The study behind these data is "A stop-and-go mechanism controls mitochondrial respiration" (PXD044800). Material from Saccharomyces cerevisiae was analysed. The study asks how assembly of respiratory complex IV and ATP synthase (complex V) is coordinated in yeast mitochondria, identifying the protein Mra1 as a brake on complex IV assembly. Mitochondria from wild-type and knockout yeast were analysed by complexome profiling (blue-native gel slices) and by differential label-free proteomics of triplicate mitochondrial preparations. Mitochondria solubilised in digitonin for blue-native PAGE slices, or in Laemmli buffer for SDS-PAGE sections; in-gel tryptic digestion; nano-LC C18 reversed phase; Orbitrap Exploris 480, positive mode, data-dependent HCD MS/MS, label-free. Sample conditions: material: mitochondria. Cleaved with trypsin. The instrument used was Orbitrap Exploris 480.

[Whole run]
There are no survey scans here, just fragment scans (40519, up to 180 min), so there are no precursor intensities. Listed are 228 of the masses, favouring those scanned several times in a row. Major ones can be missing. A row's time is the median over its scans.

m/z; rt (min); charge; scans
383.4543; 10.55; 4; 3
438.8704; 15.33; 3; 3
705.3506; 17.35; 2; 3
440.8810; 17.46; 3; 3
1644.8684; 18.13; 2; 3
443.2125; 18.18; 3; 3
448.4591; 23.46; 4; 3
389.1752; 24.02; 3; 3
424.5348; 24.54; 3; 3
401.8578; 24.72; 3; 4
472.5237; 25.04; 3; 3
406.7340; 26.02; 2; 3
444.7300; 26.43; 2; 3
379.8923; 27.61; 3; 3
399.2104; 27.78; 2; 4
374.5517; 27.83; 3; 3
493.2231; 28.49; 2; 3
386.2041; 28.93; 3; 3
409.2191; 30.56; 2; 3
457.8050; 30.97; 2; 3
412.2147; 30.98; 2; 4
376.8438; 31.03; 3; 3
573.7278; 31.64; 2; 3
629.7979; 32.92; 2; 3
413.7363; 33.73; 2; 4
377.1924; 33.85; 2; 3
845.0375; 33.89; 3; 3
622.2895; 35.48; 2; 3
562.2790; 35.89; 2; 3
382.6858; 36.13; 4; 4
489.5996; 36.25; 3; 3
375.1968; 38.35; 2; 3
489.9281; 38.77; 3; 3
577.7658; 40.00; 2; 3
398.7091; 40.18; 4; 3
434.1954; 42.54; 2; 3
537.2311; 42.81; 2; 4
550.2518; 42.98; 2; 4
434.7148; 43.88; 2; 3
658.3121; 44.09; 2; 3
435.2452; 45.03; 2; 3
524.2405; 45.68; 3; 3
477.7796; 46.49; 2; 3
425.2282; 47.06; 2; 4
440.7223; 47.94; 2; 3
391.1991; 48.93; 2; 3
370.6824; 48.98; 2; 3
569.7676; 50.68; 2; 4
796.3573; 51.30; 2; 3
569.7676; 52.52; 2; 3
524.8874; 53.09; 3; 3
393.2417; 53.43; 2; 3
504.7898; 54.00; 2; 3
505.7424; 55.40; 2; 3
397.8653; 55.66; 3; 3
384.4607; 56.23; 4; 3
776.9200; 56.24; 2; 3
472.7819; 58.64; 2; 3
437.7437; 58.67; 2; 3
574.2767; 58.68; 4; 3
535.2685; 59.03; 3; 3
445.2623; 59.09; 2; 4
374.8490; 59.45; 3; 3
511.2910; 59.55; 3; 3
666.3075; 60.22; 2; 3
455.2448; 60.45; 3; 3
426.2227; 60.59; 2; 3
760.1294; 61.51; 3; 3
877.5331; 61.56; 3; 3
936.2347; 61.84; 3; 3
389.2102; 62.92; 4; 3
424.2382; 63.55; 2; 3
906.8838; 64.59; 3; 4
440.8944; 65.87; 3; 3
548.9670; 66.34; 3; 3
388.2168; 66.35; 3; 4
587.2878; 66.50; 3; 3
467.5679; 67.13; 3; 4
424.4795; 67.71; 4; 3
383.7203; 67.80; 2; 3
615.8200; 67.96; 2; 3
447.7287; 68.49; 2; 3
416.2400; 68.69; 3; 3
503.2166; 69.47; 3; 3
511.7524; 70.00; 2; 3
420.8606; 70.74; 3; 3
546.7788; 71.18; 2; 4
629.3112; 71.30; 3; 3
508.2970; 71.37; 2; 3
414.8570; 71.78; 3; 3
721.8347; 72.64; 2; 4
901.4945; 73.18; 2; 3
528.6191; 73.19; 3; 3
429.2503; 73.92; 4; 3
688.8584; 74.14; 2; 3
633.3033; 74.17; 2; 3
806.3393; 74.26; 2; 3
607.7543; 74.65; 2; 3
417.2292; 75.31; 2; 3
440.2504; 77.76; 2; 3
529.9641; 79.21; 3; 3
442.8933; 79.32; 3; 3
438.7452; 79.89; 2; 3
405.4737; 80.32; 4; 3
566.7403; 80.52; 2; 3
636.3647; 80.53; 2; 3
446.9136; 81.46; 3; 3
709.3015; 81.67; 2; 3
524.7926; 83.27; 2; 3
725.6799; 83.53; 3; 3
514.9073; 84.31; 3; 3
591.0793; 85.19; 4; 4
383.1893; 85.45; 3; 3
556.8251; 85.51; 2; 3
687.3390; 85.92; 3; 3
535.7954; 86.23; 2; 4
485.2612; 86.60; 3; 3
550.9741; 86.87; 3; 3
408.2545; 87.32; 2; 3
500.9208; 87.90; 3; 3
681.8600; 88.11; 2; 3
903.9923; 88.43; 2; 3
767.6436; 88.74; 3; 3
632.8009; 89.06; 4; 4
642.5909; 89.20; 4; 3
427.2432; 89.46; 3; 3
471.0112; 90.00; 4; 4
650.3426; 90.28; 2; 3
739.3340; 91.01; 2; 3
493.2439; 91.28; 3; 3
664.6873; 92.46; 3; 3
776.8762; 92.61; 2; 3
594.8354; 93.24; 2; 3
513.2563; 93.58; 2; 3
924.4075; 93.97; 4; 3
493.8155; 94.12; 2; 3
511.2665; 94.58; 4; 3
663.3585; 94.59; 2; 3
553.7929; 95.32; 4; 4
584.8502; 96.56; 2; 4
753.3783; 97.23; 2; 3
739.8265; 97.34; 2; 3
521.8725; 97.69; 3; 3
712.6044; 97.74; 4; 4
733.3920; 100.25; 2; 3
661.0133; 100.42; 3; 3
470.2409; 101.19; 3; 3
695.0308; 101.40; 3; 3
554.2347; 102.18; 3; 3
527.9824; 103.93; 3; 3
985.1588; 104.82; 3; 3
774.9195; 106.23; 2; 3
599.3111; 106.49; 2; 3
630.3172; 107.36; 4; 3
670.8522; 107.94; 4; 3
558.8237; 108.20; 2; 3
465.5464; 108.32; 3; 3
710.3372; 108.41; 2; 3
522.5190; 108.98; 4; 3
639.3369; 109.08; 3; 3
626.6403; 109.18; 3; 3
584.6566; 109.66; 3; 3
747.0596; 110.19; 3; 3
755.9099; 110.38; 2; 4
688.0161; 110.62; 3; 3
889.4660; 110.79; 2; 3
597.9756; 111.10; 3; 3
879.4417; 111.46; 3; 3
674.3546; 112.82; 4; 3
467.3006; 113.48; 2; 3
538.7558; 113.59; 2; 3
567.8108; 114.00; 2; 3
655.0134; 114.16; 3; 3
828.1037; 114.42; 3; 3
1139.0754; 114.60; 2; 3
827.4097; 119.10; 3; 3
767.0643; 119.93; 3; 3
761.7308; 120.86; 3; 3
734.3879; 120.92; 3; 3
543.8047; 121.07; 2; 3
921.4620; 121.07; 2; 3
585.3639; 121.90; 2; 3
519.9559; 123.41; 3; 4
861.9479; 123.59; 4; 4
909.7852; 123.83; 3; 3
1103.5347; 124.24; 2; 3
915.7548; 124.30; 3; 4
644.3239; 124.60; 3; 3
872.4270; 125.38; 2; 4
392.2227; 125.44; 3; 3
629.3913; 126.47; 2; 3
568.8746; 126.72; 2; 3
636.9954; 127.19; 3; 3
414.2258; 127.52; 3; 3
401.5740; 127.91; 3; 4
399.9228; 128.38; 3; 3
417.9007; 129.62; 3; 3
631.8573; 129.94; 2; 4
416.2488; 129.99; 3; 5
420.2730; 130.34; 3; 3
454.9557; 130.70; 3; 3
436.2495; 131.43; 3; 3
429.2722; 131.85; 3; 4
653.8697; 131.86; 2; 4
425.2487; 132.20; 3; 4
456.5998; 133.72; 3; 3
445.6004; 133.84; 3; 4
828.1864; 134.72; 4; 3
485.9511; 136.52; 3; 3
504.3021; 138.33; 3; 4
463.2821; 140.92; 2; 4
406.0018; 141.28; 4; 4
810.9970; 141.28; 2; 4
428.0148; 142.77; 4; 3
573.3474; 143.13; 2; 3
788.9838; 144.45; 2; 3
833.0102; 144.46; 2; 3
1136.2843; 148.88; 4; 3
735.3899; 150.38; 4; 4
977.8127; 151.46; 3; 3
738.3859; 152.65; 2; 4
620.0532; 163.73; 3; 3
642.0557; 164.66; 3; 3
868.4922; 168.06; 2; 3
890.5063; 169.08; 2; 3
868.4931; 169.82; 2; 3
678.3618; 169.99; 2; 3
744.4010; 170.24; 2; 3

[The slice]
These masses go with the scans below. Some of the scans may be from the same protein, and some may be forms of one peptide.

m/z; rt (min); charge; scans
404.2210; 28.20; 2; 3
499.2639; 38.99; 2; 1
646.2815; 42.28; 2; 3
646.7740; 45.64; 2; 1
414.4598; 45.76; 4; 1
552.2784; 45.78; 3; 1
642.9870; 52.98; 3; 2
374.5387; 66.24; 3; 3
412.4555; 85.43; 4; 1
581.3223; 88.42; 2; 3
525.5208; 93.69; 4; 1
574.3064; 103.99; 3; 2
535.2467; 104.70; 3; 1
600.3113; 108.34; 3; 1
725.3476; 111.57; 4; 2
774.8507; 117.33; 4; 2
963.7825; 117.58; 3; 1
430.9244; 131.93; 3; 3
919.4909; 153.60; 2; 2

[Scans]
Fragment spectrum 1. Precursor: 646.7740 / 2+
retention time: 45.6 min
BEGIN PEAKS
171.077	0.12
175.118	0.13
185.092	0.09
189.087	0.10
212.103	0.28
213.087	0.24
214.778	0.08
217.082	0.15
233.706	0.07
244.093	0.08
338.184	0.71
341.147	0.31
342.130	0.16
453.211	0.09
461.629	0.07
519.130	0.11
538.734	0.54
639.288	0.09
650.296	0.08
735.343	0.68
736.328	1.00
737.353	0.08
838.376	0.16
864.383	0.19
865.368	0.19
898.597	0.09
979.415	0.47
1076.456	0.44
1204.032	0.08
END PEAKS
Proposed peptides:
* TDPN(deam)EPANDYR | 0.50
* TDPNEPAN(deam)DYR | 0.45
Positional isomers that this scan does not fully resolve.
Fragment ions for the first candidate:
m/z 175.12: y1
m/z 185.09: internal-DP-CO
m/z 189.09: a2
m/z 213.09: internal-DP
m/z 217.08: b2
m/z 338.18: y2
m/z 342.13: internal-PN(deam)E
m/z 453.21: y3
m/z 538.73: y9 2+
m/z 735.34: y6
m/z 864.38: y7
m/z 979.42: y8
m/z 1076.46: y9

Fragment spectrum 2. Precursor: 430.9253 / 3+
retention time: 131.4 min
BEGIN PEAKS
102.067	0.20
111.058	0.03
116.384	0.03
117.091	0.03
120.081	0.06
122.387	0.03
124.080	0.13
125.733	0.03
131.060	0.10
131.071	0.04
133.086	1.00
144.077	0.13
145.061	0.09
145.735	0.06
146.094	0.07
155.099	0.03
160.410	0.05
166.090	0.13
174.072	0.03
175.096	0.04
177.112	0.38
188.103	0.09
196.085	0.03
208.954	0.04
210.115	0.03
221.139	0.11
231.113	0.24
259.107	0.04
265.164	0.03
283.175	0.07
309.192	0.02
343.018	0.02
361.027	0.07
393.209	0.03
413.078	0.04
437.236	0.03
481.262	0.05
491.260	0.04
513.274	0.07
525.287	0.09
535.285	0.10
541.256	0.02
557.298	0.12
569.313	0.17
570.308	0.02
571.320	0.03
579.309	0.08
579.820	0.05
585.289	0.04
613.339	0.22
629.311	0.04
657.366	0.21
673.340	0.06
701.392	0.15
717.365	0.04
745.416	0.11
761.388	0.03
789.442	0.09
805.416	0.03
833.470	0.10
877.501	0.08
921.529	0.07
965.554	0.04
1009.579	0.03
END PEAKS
Proposed peptides: unassigned

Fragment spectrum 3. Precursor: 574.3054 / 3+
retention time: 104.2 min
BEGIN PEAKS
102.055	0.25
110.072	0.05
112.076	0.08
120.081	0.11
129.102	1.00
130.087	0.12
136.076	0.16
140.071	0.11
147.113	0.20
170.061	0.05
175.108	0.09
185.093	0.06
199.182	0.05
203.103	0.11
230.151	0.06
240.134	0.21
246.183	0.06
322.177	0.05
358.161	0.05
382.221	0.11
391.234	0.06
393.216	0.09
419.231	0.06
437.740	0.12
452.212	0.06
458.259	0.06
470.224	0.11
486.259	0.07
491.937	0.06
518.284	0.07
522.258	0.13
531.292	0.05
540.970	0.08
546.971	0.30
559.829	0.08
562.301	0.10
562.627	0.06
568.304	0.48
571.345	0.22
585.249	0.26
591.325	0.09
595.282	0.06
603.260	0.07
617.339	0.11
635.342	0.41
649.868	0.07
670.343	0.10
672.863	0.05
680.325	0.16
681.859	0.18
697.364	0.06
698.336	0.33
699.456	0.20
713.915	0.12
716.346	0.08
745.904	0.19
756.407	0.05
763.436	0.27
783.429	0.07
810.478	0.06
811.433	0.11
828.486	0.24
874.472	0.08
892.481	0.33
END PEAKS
Proposed peptides:
* ETKEDLIEKLEM(ox)VK | 0.99
Fragment ions:
m/z 102.06: a1
m/z 129.10: y1-H2O
m/z 130.09: y1-NH3
m/z 147.11: y1
m/z 203.10: a2
m/z 230.15: internal-TK
m/z 246.18: y2
m/z 358.16: internal-EDL
m/z 382.22: y6 2+
m/z 393.22: y3
m/z 437.74: y7-H2O 2+
m/z 458.26: y4-CH4SO
m/z 470.22: b4-H2O
m/z 522.26: y4
m/z 531.29: y13 3+
m/z 559.83: y9 2+
m/z 568.30: precursor-H2O 3+
m/z 571.35: y5-CH4SO
m/z 585.25: b5-H2O
m/z 591.33: b10-H2O 2+
m/z 603.26: b5
m/z 617.34: y10 2+
m/z 635.34: y5
m/z 672.86: y11-H2O 2+
m/z 681.86: y11 2+
m/z 698.34: b6-H2O
m/z 713.92: y12-CH4SO 2+
m/z 716.35: b6
m/z 745.90: y12 2+
m/z 763.44: y6
m/z 828.49: y7-CH4SO
m/z 874.47: y7-H2O
m/z 892.48: y7

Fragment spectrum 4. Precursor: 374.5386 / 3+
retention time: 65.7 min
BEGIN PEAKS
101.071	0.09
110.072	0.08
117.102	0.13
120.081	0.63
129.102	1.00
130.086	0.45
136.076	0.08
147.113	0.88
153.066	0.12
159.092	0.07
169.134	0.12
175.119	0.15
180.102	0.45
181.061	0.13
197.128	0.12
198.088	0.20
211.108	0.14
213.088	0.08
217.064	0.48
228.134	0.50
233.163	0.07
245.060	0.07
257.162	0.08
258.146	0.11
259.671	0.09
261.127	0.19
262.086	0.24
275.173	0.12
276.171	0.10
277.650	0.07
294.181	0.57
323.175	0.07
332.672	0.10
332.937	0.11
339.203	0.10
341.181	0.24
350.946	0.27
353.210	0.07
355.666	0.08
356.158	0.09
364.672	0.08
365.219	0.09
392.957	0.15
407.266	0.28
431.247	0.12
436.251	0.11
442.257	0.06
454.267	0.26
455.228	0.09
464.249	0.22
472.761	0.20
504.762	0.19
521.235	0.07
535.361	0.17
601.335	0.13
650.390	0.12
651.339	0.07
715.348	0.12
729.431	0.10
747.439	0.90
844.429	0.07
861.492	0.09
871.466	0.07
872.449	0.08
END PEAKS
Proposed peptides:
* IM(ox)NPDKIFK | 0.99
Fragment ions:
m/z 120.08: imm F
m/z 129.10: y1-H2O
m/z 130.09: y1-NH3
m/z 147.11: y1
m/z 197.13: b2-CH4SO
m/z 259.67: y4-NH3 2+
m/z 261.13: b2
m/z 276.17: y2-H2O
m/z 294.18: y2
m/z 341.18: internal-PDK
m/z 365.22: y6-H2O 2+
m/z 407.27: y3
m/z 431.25: y7 2+
m/z 454.27: internal-PDKI
m/z 455.23: internal-NPDK
m/z 472.76: y8-CH4SO 2+
m/z 504.76: y8 2+
m/z 535.36: y4
m/z 601.34: internal-PDKIF
m/z 650.39: y5
m/z 715.35: b6
m/z 729.43: y6-H2O
m/z 747.44: y6
m/z 861.49: y7

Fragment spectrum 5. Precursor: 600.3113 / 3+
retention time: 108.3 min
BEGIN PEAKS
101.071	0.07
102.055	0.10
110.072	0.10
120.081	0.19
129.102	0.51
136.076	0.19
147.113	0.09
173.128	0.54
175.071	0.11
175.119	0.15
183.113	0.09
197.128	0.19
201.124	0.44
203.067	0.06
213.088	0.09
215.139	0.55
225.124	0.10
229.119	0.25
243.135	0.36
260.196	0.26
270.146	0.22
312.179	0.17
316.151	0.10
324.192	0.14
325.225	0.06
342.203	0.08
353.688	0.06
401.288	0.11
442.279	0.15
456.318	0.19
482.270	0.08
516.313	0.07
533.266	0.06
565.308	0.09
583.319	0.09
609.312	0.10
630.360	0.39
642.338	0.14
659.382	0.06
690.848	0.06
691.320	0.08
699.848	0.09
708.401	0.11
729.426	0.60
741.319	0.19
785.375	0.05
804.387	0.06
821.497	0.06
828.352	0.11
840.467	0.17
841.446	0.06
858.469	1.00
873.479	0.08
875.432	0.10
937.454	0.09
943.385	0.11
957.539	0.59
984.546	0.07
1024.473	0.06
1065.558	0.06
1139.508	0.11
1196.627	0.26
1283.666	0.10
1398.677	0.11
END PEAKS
Proposed peptides:
* LSSLDSPDYLHDPVKI | 0.99
Fragment ions:
m/z 110.07: imm H
m/z 136.08: imm Y
m/z 173.13: a2
m/z 183.11: b2-H2O
m/z 201.12: b2
m/z 260.20: y2
m/z 270.15: b3-H2O
m/z 316.15: internal-SLD
m/z 325.23: internal-PVK
m/z 456.32: y4
m/z 642.34: y11 2+
m/z 690.85: y12-H2O 2+
m/z 699.85: y12 2+
m/z 708.40: y6
m/z 741.32: internal-PDYLHD
m/z 821.50: y7
m/z 984.55: y8
m/z 1196.63: y10
m/z 1283.67: y11
m/z 1398.68: y12

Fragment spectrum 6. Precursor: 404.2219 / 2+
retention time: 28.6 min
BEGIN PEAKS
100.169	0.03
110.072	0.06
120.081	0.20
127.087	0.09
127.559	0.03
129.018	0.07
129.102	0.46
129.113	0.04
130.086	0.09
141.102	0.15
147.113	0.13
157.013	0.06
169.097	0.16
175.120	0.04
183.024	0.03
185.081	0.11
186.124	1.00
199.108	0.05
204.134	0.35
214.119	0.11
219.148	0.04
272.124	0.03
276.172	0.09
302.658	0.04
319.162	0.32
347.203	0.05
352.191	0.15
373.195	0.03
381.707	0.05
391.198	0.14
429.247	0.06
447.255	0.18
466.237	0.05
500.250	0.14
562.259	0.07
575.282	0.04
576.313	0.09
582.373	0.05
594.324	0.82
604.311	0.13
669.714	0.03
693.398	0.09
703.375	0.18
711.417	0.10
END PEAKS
Proposed peptides:
* NVFKDGK | 0.99
Fragment ions:
m/z 120.08: imm F
m/z 129.10: y1-H2O
m/z 130.09: y1-NH3
m/z 147.11: y1
m/z 186.12: a2
m/z 204.13: y2
m/z 214.12: b2
m/z 276.17: internal-FK
m/z 302.66: b5 2+
m/z 319.16: y3
m/z 347.20: y6 2+
m/z 391.20: internal-FKD
m/z 429.25: y4-H2O
m/z 447.26: y4
m/z 576.31: y5-H2O
m/z 594.32: y5
m/z 604.31: b5
m/z 693.40: y6

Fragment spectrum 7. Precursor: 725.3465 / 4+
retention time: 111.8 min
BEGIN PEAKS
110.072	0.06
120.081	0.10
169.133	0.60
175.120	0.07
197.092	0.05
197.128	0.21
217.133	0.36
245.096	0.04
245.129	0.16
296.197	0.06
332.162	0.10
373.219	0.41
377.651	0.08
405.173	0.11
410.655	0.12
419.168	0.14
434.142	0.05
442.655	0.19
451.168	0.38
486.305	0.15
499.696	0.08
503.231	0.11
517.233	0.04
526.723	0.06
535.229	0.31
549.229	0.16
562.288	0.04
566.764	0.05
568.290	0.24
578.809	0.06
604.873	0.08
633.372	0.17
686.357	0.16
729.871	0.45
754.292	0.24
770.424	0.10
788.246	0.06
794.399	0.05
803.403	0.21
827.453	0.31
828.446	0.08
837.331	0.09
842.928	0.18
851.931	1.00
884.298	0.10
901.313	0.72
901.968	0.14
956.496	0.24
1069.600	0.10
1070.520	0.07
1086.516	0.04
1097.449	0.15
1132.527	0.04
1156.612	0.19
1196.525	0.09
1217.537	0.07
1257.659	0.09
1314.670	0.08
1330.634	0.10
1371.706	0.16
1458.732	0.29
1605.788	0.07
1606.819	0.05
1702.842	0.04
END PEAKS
Proposed peptides:
* IC(cam)HDNNM(ox)PVVPFSGGTSLEGHFLPTR | 0.99
Fragment ions:
m/z 110.07: imm H
m/z 120.08: imm F
m/z 169.13: internal-PV-CO
m/z 175.12: y1
m/z 197.09: b3-H2O 2+
m/z 197.13: internal-PV
m/z 217.13: internal-PF-CO
m/z 245.10: internal-M(ox)P
m/z 245.13: internal-PF
m/z 296.20: internal-PVV
m/z 332.16: internal-PFS
m/z 373.22: y3
m/z 377.65: b6 2+
m/z 442.66: b7-NH3 2+
m/z 451.17: b7 2+
m/z 486.31: y4
m/z 499.70: b8 2+
m/z 549.23: b9 2+
m/z 568.29: y16 3+
m/z 578.81: y10 2+
m/z 633.37: y5
m/z 686.36: y13 2+
m/z 729.87: y14 2+
m/z 754.29: b6
m/z 770.42: y6
m/z 794.40: y15-H2O 2+
m/z 803.40: y15 2+
m/z 827.45: y7
m/z 837.33: b7-CH4SO
m/z 842.93: y16-H2O 2+
m/z 851.93: y16 2+
m/z 884.30: b7-NH3
m/z 956.50: y8
m/z 1097.45: b9
m/z 1132.53: b10-CH4SO
m/z 1156.61: y10
m/z 1196.53: b10
m/z 1257.66: y11
m/z 1314.67: y12
m/z 1371.71: y13
m/z 1458.73: y14
m/z 1605.79: y15
m/z 1702.84: y16

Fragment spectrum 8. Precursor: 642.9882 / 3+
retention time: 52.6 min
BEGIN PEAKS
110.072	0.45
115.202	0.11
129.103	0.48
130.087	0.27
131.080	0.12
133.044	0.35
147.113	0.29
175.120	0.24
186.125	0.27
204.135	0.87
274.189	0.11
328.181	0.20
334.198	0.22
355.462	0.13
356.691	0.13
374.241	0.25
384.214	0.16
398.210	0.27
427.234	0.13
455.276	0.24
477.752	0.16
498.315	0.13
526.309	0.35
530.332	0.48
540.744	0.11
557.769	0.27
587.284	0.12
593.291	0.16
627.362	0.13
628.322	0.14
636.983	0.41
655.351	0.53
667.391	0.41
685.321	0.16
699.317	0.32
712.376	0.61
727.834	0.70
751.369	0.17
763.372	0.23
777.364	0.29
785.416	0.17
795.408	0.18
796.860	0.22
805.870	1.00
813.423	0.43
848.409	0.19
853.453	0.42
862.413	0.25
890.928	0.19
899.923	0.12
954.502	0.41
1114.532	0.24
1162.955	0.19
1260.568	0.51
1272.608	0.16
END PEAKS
Proposed peptides:
* RALNAEGTC(cam)TGEHGVGIGK | 0.99
Fragment ions:
m/z 110.07: imm H
m/z 129.10: y1-H2O
m/z 130.09: y1-NH3
m/z 133.04: imm C(cam)
m/z 147.11: y1
m/z 186.13: y2-H2O
m/z 204.14: y2
m/z 328.18: b6 2+
m/z 334.20: y7 2+
m/z 356.69: b7 2+
m/z 374.24: y4
m/z 398.21: b8-H2O 2+
m/z 427.23: y9 2+
m/z 455.28: b4
m/z 477.75: y10 2+
m/z 498.32: a5
m/z 526.31: b5
m/z 530.33: y6
m/z 557.77: y11 2+
m/z 627.36: a6
m/z 636.98: precursor-H2O 3+
m/z 655.35: b6
m/z 667.39: y7
m/z 699.32: b13 2+
m/z 712.38: b7
m/z 727.83: b14 2+
m/z 777.36: b15 2+
m/z 795.41: b8-H2O
m/z 796.86: b16-H2O 2+
m/z 805.87: b16 2+
m/z 813.42: b8
m/z 853.45: y9
m/z 862.41: b17 2+
m/z 890.93: b18 2+
m/z 954.50: y10
m/z 1114.53: y11
m/z 1260.57: b12
m/z 1272.61: y13

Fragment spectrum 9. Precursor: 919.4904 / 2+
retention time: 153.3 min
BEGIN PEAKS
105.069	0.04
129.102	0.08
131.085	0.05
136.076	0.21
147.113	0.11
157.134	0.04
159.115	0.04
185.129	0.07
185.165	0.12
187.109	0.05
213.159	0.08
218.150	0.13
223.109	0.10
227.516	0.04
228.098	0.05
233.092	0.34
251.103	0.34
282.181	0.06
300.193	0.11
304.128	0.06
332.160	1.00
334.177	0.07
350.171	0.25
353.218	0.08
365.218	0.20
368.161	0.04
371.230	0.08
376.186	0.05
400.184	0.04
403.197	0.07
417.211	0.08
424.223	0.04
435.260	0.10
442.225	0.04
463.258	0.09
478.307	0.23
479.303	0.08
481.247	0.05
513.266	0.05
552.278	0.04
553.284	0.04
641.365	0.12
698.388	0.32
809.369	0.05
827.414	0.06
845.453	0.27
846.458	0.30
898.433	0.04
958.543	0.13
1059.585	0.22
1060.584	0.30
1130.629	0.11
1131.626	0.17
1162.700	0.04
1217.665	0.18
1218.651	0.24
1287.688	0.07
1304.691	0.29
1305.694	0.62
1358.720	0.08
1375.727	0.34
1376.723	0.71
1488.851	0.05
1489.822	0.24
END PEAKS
Proposed peptides:
* YSVIASSATLFGYLFAK | 0.99
Fragment ions:
m/z 129.10: y1-H2O
m/z 136.08: imm Y
m/z 147.11: y1
m/z 157.13: internal-IA-CO
m/z 185.13: internal-IA
m/z 185.17: internal-VI-CO
m/z 187.11: internal-SV
m/z 213.16: internal-VI
m/z 218.15: y2
m/z 223.11: a2
m/z 233.09: b2-H2O
m/z 251.10: b2
m/z 282.18: internal-SVI-H2O
m/z 300.19: internal-SVI
m/z 332.16: b3-H2O
m/z 334.18: internal-GYL
m/z 350.17: b3
m/z 365.22: y3
m/z 368.16: internal-FGY
m/z 371.23: internal-SVIA
m/z 424.22: internal-YLF
m/z 435.26: a4
m/z 463.26: b4
m/z 478.31: y4
m/z 481.25: internal-LFGY
m/z 641.37: y5
m/z 698.39: y6
m/z 845.45: y7
m/z 958.54: y8
m/z 1059.59: y9
m/z 1130.63: y10
m/z 1217.67: y11
m/z 1304.69: y12
m/z 1375.73: y13

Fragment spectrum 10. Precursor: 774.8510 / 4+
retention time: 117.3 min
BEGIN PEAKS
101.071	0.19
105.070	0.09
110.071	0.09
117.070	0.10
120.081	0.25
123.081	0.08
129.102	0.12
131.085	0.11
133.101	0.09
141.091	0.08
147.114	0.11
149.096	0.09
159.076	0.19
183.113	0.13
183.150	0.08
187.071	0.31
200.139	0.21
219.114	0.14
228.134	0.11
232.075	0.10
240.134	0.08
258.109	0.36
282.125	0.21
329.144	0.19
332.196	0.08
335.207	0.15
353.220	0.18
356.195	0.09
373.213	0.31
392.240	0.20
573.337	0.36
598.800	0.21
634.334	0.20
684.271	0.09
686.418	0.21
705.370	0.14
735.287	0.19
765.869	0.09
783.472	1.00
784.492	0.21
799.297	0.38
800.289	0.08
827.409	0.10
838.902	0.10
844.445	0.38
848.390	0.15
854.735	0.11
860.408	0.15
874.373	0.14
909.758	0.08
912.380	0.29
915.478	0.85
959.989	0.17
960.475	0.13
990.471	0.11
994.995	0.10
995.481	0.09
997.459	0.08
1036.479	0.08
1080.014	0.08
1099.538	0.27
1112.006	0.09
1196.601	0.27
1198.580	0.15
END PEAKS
Proposed peptides:
* DAAAC(cam)ASNLTQSGIHLNAM(ox)ELLDENM(diox)MK | 0.20
* DAAAC(cam)ASNLTQSGIHLNAM(ox)ELLDENMM(diox)K | 0.20
Positional isomers that this scan does not fully resolve.
Fragment ions for the first candidate:
m/z 101.07: imm Q
m/z 110.07: imm H
m/z 129.10: y1-H2O
m/z 147.11: y1
m/z 159.08: a2
m/z 187.07: b2
m/z 258.11: b3
m/z 329.14: b4
m/z 684.27: y5
m/z 799.30: y6
m/z 874.37: b9
m/z 912.38: y7
m/z 997.46: y17 2+
m/z 1036.48: b20 2+
m/z 1080.01: y19-CH4SO 2+
m/z 1112.01: y19 2+

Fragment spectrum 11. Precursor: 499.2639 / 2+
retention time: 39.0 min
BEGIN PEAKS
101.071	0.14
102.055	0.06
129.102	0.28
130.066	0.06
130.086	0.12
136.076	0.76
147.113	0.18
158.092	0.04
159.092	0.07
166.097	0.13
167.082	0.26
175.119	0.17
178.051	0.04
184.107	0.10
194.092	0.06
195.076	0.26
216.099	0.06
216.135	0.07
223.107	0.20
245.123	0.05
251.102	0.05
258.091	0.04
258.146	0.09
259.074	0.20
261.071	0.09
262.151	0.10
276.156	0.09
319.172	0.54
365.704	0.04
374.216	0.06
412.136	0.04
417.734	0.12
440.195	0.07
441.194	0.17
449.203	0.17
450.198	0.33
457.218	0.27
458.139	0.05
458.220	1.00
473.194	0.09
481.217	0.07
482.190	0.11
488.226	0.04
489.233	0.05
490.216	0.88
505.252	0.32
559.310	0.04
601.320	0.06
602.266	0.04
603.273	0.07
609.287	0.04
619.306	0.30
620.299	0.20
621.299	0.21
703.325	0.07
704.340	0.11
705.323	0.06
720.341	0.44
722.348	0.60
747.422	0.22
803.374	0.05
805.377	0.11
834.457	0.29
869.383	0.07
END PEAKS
Proposed peptides:
* YSKETIEK | 0.98
Fragment ions:
m/z 102.06: imm E
m/z 129.10: y1-H2O
m/z 130.09: y1-NH3
m/z 136.08: imm Y
m/z 147.11: y1
m/z 223.11: a2
m/z 251.10: b2
m/z 258.15: y2-H2O
m/z 276.16: y2
m/z 365.70: y6-NH3 2+
m/z 374.22: y6 2+
m/z 417.73: y7 2+
m/z 601.32: y5-H2O
m/z 609.29: b5
m/z 747.42: y6
m/z 834.46: y7

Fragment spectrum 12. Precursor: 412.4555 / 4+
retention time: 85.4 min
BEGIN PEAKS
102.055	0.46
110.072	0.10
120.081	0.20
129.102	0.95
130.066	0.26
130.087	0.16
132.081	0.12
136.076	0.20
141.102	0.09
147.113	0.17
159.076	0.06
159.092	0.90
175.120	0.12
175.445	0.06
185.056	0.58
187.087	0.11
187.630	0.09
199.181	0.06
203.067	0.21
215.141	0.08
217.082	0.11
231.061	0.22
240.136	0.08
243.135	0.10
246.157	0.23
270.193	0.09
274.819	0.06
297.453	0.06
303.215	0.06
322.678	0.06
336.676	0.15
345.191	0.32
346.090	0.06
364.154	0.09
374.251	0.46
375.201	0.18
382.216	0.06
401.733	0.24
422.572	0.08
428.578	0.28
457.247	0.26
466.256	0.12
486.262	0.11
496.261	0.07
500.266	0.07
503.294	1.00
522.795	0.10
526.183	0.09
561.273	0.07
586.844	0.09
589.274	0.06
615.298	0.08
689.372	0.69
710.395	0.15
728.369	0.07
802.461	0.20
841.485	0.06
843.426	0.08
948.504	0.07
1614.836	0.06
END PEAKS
Proposed peptides:
* DDDEKLELWEARK | 0.99
Fragment ions:
m/z 102.06: imm E
m/z 129.10: y1-H2O
m/z 130.09: y1-NH3
m/z 147.11: y1
m/z 159.09: imm W
m/z 187.63: y3 2+
m/z 203.07: a2
m/z 215.14: internal-LE-CO
m/z 231.06: b2
m/z 243.14: internal-LE
m/z 303.22: y2
m/z 336.68: y5-NH3 2+
m/z 345.19: y5 2+
m/z 346.09: b3
m/z 374.25: y3
m/z 401.73: y6 2+
m/z 457.25: y7-H2O 2+
m/z 466.26: y7 2+
m/z 486.26: y4-NH3
m/z 503.29: y4
m/z 522.80: y8 2+
m/z 586.84: y9 2+
m/z 689.37: y5
m/z 802.46: y6

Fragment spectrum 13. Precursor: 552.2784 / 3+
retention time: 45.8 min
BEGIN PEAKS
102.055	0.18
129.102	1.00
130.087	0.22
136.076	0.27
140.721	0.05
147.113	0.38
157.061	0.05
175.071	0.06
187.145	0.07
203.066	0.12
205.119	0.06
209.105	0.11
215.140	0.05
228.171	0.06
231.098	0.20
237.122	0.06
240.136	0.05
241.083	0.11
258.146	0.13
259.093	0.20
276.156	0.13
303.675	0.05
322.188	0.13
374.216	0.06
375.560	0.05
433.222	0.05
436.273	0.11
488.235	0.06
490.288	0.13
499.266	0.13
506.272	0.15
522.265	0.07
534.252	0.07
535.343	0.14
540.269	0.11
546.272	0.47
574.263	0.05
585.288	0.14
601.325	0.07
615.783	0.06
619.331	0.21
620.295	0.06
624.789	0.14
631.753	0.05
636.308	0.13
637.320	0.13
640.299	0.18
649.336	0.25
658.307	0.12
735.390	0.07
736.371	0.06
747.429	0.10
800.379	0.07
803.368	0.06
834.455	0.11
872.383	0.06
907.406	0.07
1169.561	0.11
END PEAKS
Against scan 11, this peptide measures about 657.30 Da heavier. Recurring here: scan 11's y1, y2, y6, y6 2+ and y7.
Proposed peptides:
* EEVKGDYSKETIEK | 0.99
Fragment ions:
m/z 102.06: a1
m/z 129.10: y1-H2O
m/z 130.09: y1-NH3
m/z 136.08: imm Y
m/z 147.11: y1
m/z 187.15: internal-TI-CO
m/z 215.14: internal-TI
m/z 228.17: internal-VK
m/z 231.10: a2
m/z 241.08: b2-H2O
m/z 258.15: y2-H2O
m/z 259.09: b2
m/z 276.16: y2
m/z 374.22: y6 2+
m/z 490.29: y4
m/z 499.27: y8 2+
m/z 546.27: precursor-H2O 3+
m/z 574.26: b10-H2O 2+
m/z 585.29: y10 2+
m/z 601.33: y5-H2O
m/z 619.33: y5
m/z 624.79: b11-H2O 2+
m/z 640.30: b6-H2O
m/z 649.34: y11 2+
m/z 658.31: b6
m/z 747.43: y6
m/z 803.37: b7-H2O
m/z 834.46: y7
m/z 1169.56: y10

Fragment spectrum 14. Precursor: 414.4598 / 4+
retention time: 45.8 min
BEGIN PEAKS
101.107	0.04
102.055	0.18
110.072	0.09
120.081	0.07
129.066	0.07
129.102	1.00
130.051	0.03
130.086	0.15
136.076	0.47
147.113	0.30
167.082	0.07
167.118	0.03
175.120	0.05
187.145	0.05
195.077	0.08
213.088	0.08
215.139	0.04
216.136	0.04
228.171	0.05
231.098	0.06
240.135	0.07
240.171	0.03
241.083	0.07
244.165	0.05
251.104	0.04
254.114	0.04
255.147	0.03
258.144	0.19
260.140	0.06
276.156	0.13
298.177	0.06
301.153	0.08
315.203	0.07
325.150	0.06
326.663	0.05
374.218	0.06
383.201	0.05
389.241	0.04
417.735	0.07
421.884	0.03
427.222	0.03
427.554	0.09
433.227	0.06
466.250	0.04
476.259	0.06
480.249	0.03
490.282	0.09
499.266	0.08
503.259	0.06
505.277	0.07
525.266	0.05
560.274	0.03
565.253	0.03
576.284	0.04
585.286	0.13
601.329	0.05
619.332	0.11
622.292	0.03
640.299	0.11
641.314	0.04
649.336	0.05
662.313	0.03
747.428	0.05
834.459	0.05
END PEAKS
The same neutral mass as scan 13, at another charge and at about the same time. Recurring here: scan 13's y2, y5, y6, y6 2+, y7, y8 2+, y10 2+ and y11 2+.
Proposed peptides:
* EEVKGDYSKETIEK | 0.99
Fragment ions:
m/z 101.11: imm K
m/z 102.06: a1
m/z 129.10: y1-H2O
m/z 130.09: y1-NH3
m/z 136.08: imm Y
m/z 147.11: y1
m/z 187.15: internal-TI-CO
m/z 215.14: internal-TI
m/z 216.14: internal-SK
m/z 228.17: internal-VK
m/z 231.10: a2
m/z 241.08: b2-H2O
m/z 251.10: internal-YS
m/z 258.14: y2-H2O
m/z 276.16: y2
m/z 301.15: internal-KGD
m/z 374.22: y6 2+
m/z 389.24: y3
m/z 417.74: y7 2+
m/z 433.23: y11 3+
m/z 466.25: y12 3+
m/z 499.27: y8 2+
m/z 525.27: b5-H2O
m/z 576.28: y10-H2O 2+
m/z 585.29: y10 2+
m/z 619.33: y5
m/z 640.30: b6-H2O
m/z 649.34: y11 2+
m/z 747.43: y6
m/z 834.46: y7

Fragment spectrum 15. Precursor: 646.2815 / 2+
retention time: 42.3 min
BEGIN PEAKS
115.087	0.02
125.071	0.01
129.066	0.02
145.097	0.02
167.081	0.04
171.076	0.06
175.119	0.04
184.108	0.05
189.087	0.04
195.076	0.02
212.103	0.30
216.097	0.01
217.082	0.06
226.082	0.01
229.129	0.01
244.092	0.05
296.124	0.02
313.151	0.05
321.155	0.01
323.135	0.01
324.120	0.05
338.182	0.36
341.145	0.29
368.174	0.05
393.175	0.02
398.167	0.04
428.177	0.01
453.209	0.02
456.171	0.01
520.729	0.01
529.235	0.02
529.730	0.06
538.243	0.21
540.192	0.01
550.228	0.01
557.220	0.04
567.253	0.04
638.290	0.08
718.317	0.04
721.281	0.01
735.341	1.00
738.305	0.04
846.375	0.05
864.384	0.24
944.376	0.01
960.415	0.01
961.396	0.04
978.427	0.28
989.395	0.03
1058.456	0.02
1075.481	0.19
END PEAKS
Proposed peptides:
* TDPNEPANDYR | 0.99
Fragment ions:
m/z 175.12: y1
m/z 184.11: internal-PN-CO
m/z 189.09: a2
m/z 212.10: internal-PN
m/z 216.10: internal-NE-CO
m/z 217.08: b2
m/z 226.08: internal-NE-H2O
m/z 244.09: internal-NE
m/z 296.12: b3-H2O
m/z 321.16: y2-NH3
m/z 323.14: internal-PNE-H2O
m/z 338.18: y2
m/z 341.15: internal-PNE
m/z 368.17: y6 2+
m/z 398.17: internal-PAND
m/z 428.18: b4
m/z 453.21: y3
m/z 456.17: internal-DPNE
m/z 529.24: y9-H2O 2+
m/z 529.73: y9-NH3 2+
m/z 538.24: y9 2+
m/z 540.19: b5-NH3
m/z 550.23: y4-NH3
m/z 557.22: b5
m/z 567.25: y4
m/z 638.29: y5
m/z 718.32: y6-NH3
m/z 735.34: y6
m/z 846.38: y7-H2O
m/z 864.38: y7
m/z 960.42: y8-H2O
m/z 961.40: y8-NH3
m/z 978.43: y8
m/z 1058.46: y9-NH3
m/z 1075.48: y9

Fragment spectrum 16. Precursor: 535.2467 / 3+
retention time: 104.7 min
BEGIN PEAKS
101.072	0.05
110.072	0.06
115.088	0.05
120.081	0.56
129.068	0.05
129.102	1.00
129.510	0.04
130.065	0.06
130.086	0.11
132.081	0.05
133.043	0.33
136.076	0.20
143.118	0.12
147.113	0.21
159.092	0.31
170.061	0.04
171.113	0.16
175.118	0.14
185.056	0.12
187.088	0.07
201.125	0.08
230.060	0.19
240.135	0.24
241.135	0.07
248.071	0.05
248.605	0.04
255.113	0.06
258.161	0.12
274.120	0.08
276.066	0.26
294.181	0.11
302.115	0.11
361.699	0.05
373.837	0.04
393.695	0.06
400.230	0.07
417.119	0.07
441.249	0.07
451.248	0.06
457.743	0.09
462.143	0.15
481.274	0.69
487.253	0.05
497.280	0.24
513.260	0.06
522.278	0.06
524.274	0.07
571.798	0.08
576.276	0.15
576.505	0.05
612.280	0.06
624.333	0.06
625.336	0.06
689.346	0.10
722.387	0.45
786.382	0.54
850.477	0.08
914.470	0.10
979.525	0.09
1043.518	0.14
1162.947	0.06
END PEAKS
Proposed peptides:
* C(cam)DWVEKPTM(ox)FFK | 0.99
Fragment ions:
m/z 120.08: imm F
m/z 129.10: y1-H2O
m/z 130.09: y1-NH3
m/z 133.04: a1
m/z 147.11: y1
m/z 159.09: imm W
m/z 248.07: a2
m/z 276.07: b2
m/z 294.18: y2
m/z 361.70: y6-CH4SO 2+
m/z 393.70: y6 2+
m/z 441.25: y3
m/z 457.74: y7 2+
m/z 462.14: b3
m/z 513.26: y8-H2O 2+
m/z 571.80: y9 2+
m/z 625.34: y5-CH4SO
m/z 722.39: y6-CH4SO
m/z 786.38: y6
m/z 850.48: y7-CH4SO
m/z 914.47: y7
m/z 979.53: y8-CH4SO
m/z 1043.52: y8

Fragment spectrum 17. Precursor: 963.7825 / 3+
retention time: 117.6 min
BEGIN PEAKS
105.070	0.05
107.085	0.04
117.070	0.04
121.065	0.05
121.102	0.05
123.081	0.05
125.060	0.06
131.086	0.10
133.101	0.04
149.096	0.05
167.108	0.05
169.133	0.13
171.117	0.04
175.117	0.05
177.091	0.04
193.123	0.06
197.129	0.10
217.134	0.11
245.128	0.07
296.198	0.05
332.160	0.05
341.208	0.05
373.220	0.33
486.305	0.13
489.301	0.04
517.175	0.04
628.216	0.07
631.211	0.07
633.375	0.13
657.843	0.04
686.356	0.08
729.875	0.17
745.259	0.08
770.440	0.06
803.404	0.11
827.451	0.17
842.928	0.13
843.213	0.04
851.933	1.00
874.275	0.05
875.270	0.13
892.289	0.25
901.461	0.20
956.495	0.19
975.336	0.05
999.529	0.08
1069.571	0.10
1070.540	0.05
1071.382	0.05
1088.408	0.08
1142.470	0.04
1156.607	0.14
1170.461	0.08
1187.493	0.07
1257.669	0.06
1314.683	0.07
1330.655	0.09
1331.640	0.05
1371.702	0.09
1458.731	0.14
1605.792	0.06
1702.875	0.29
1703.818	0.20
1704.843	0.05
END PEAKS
Against scan 7, this peptide measures about 9.03 Da lighter. Shared peaks include that scan's y13, y13 2+, y14, y14 2+, y15, y15 2+, y16 and y16 2+. Shifted by that mass: scan 7's b6 to 745.26, b9 to 1088.41, b10 to 1187.49.
Proposed peptides:
* IC(triox)HDNNM(ox)PVVPFSGGTSLEGHFLPTR | 0.85
Fragment ions:
m/z 169.13: internal-PV-CO
m/z 175.12: y1
m/z 197.13: internal-PV
m/z 217.13: internal-PF-CO
m/z 245.13: internal-PF
m/z 296.20: internal-PVV
m/z 332.16: internal-PFS
m/z 373.22: y3
m/z 486.31: y4
m/z 517.18: b4
m/z 631.21: b5
m/z 633.38: y5
m/z 657.84: y12 2+
m/z 686.36: y13 2+
m/z 729.88: y14 2+
m/z 745.26: b6
m/z 770.44: y6
m/z 803.40: y15 2+
m/z 827.45: y7
m/z 842.93: y16-H2O 2+
m/z 851.93: y16 2+
m/z 874.28: b7-H2O
m/z 875.27: b7-NH3
m/z 892.29: b7
m/z 901.46: y17 2+
m/z 956.50: y8
m/z 999.53: y19 2+
m/z 1069.57: y9
m/z 1071.38: b9-NH3
m/z 1088.41: b9
m/z 1156.61: y10
m/z 1170.46: b10-NH3
m/z 1187.49: b10
m/z 1257.67: y11
m/z 1314.68: y12
m/z 1371.70: y13
m/z 1458.73: y14
m/z 1605.79: y15
m/z 1702.88: y16

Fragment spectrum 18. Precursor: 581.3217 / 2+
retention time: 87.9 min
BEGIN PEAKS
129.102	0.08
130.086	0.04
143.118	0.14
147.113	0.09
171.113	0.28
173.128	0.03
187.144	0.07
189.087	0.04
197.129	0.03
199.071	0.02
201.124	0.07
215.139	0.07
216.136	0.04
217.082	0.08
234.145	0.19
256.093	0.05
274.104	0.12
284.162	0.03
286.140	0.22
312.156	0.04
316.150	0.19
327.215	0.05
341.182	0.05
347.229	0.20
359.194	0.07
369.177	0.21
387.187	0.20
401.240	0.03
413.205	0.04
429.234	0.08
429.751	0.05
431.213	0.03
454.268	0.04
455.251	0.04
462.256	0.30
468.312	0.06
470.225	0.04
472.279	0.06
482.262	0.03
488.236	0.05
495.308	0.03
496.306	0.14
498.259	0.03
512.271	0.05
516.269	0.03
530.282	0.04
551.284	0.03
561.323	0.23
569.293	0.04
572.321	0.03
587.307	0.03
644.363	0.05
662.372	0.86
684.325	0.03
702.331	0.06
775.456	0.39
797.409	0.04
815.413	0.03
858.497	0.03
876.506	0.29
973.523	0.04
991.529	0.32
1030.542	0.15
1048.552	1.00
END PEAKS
Proposed peptides:
* IGDTITVDLSK | 0.99
Fragment ions:
m/z 129.10: y1-H2O
m/z 130.09: y1-NH3
m/z 143.12: a2
m/z 147.11: y1
m/z 171.11: b2
m/z 173.13: internal-TV-CO
m/z 187.14: internal-TI-CO
m/z 189.09: internal-DT-CO
m/z 197.13: internal-TI-H2O
m/z 199.07: internal-DT-H2O
m/z 201.12: internal-TV
m/z 215.14: internal-TI
m/z 216.14: y2-H2O
m/z 217.08: internal-DT
m/z 234.15: y2
m/z 256.09: internal-GDT-H2O
m/z 274.10: internal-GDT
m/z 286.14: b3
m/z 316.15: internal-TVD
m/z 347.23: y3
m/z 359.19: a4
m/z 369.18: b4-H2O
m/z 387.19: b4
m/z 429.23: internal-ITVD
m/z 429.75: y8-H2O 2+
m/z 431.21: internal-DTIT
m/z 462.26: y4
m/z 482.26: b5-H2O
m/z 516.27: y10-NH3 2+
m/z 561.32: y5
m/z 572.32: precursor-H2O 2+
m/z 644.36: y6-H2O
m/z 662.37: y6
m/z 775.46: y7
m/z 797.41: b8-H2O
m/z 815.41: b8
m/z 858.50: y8-H2O
m/z 876.51: y8
m/z 973.52: y9-H2O
m/z 991.53: y9
m/z 1030.54: y10-H2O
m/z 1048.55: y10

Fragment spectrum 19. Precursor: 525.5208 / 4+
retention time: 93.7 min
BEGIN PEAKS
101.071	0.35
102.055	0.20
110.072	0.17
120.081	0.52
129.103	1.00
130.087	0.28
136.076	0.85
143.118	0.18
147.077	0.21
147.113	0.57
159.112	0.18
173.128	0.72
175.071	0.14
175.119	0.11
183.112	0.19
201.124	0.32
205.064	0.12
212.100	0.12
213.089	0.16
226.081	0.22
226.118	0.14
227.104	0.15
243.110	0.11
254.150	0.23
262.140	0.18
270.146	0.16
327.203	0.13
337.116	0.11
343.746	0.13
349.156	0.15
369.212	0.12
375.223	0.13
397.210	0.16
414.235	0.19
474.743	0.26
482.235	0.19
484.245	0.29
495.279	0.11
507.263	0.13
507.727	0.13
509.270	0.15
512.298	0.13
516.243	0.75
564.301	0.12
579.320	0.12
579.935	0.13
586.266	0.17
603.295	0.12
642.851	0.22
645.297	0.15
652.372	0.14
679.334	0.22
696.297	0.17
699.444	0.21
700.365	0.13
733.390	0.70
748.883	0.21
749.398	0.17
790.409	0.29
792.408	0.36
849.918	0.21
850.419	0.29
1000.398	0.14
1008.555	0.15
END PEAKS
Relative to scan 5, the neutral mass is about 300.14 Da heavier. The peaks in common include that scan's b2. Shifted by that mass, divided by the ion's charge: scan 5's y6 to 1008.56 (y8 here), y11 2+ to 792.41 (y13 2+ here), y12 2+ to 849.92 (y14 2+ here).
Proposed peptides:
* LSSLDSPDYLH(cam)DPVKIDK | 0.50
* LSSLDSPDYLHD(cam)PVKIDK | 0.20
Positional isomers that this scan does not fully resolve.
Fragment ions for the first candidate:
m/z 110.07: imm H
m/z 129.10: y1-H2O
m/z 130.09: y1-NH3
m/z 136.08: imm Y
m/z 147.11: y1
m/z 173.13: a2
m/z 183.11: b2-H2O
m/z 201.12: b2
m/z 262.14: y2
m/z 270.15: b3-H2O
m/z 375.22: y3
m/z 586.27: internal-DYLH(cam)
m/z 603.30: b6
m/z 642.85: y10 2+
m/z 699.44: y6
m/z 700.37: precursor 3+
m/z 748.88: y12 2+
m/z 792.41: y13 2+
m/z 849.92: y14 2+
m/z 850.42: y14 2+ 13C
m/z 1008.56: y8

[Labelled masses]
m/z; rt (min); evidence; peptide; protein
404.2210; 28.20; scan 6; NVFKDGK; CIT1 (or a close relative)
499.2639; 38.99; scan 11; YSKETIEK; CIT1
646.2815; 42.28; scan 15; TDPNEPANDYR; DLD1
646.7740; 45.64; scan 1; TDPN(deam)EPANDYR (site uncertain); DLD1
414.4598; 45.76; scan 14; EEVKGDYSKETIEK; CIT1
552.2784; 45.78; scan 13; EEVKGDYSKETIEK; CIT1
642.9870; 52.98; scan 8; RALNAEGTC(cam)TGEHGVGIGK; DLD1
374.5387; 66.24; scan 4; IM(ox)NPDKIFK; DLD1
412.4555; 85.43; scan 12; DDDEKLELWEARK; DLD1
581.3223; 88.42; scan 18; IGDTITVDLSK; DLD1
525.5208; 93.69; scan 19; LSSLDSPDYLH(cam)DPVKIDK (uncertain); DLD1, if the peptide is right
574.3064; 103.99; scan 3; ETKEDLIEKLEM(ox)VK; DLD1
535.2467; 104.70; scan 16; C(cam)DWVEKPTM(ox)FFK; DLD1
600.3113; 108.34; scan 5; LSSLDSPDYLHDPVKI; DLD1
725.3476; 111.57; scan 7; IC(cam)HDNNM(ox)PVVPFSGGTSLEGHFLPTR; DLD1
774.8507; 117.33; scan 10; DAAAC(cam)ASNLTQSGIHLNAM(ox)ELLDENM(diox)MK (only a guess); DLD1, if the peptide is right
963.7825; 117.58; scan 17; IC(triox)HDNNM(ox)PVVPFSGGTSLEGHFLPTR; DLD1
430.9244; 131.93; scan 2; likely an ethoxylated polymer, one of a series 44.026 Da apart in neutral mass; -
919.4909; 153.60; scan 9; YSVIASSATLFGYLFAK; DLD1

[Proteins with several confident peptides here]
- Scans 1, 3, 4, 5, 7, 8, 9, 12, 15, 16, 17 and 18: 10 peptides of D-lactate dehydrogenase [cytochrome] 1, mitochondrial (DLD1, P32891). These scans cover residues 46-62, 68-81, 92-107, 169-205, 381-392, 425-437, 522-540 and 568-587 of its 587 residues. Scans 10 and 19 may belong here too.
- Scans 6, 11, 13 and 14: 3 peptides of Citrate synthase, mitochondrial (CIT1, P00890). These scans cover residues 231-237 and 328-341 of its 479 residues. 1 of the peptides could also come from a close relative.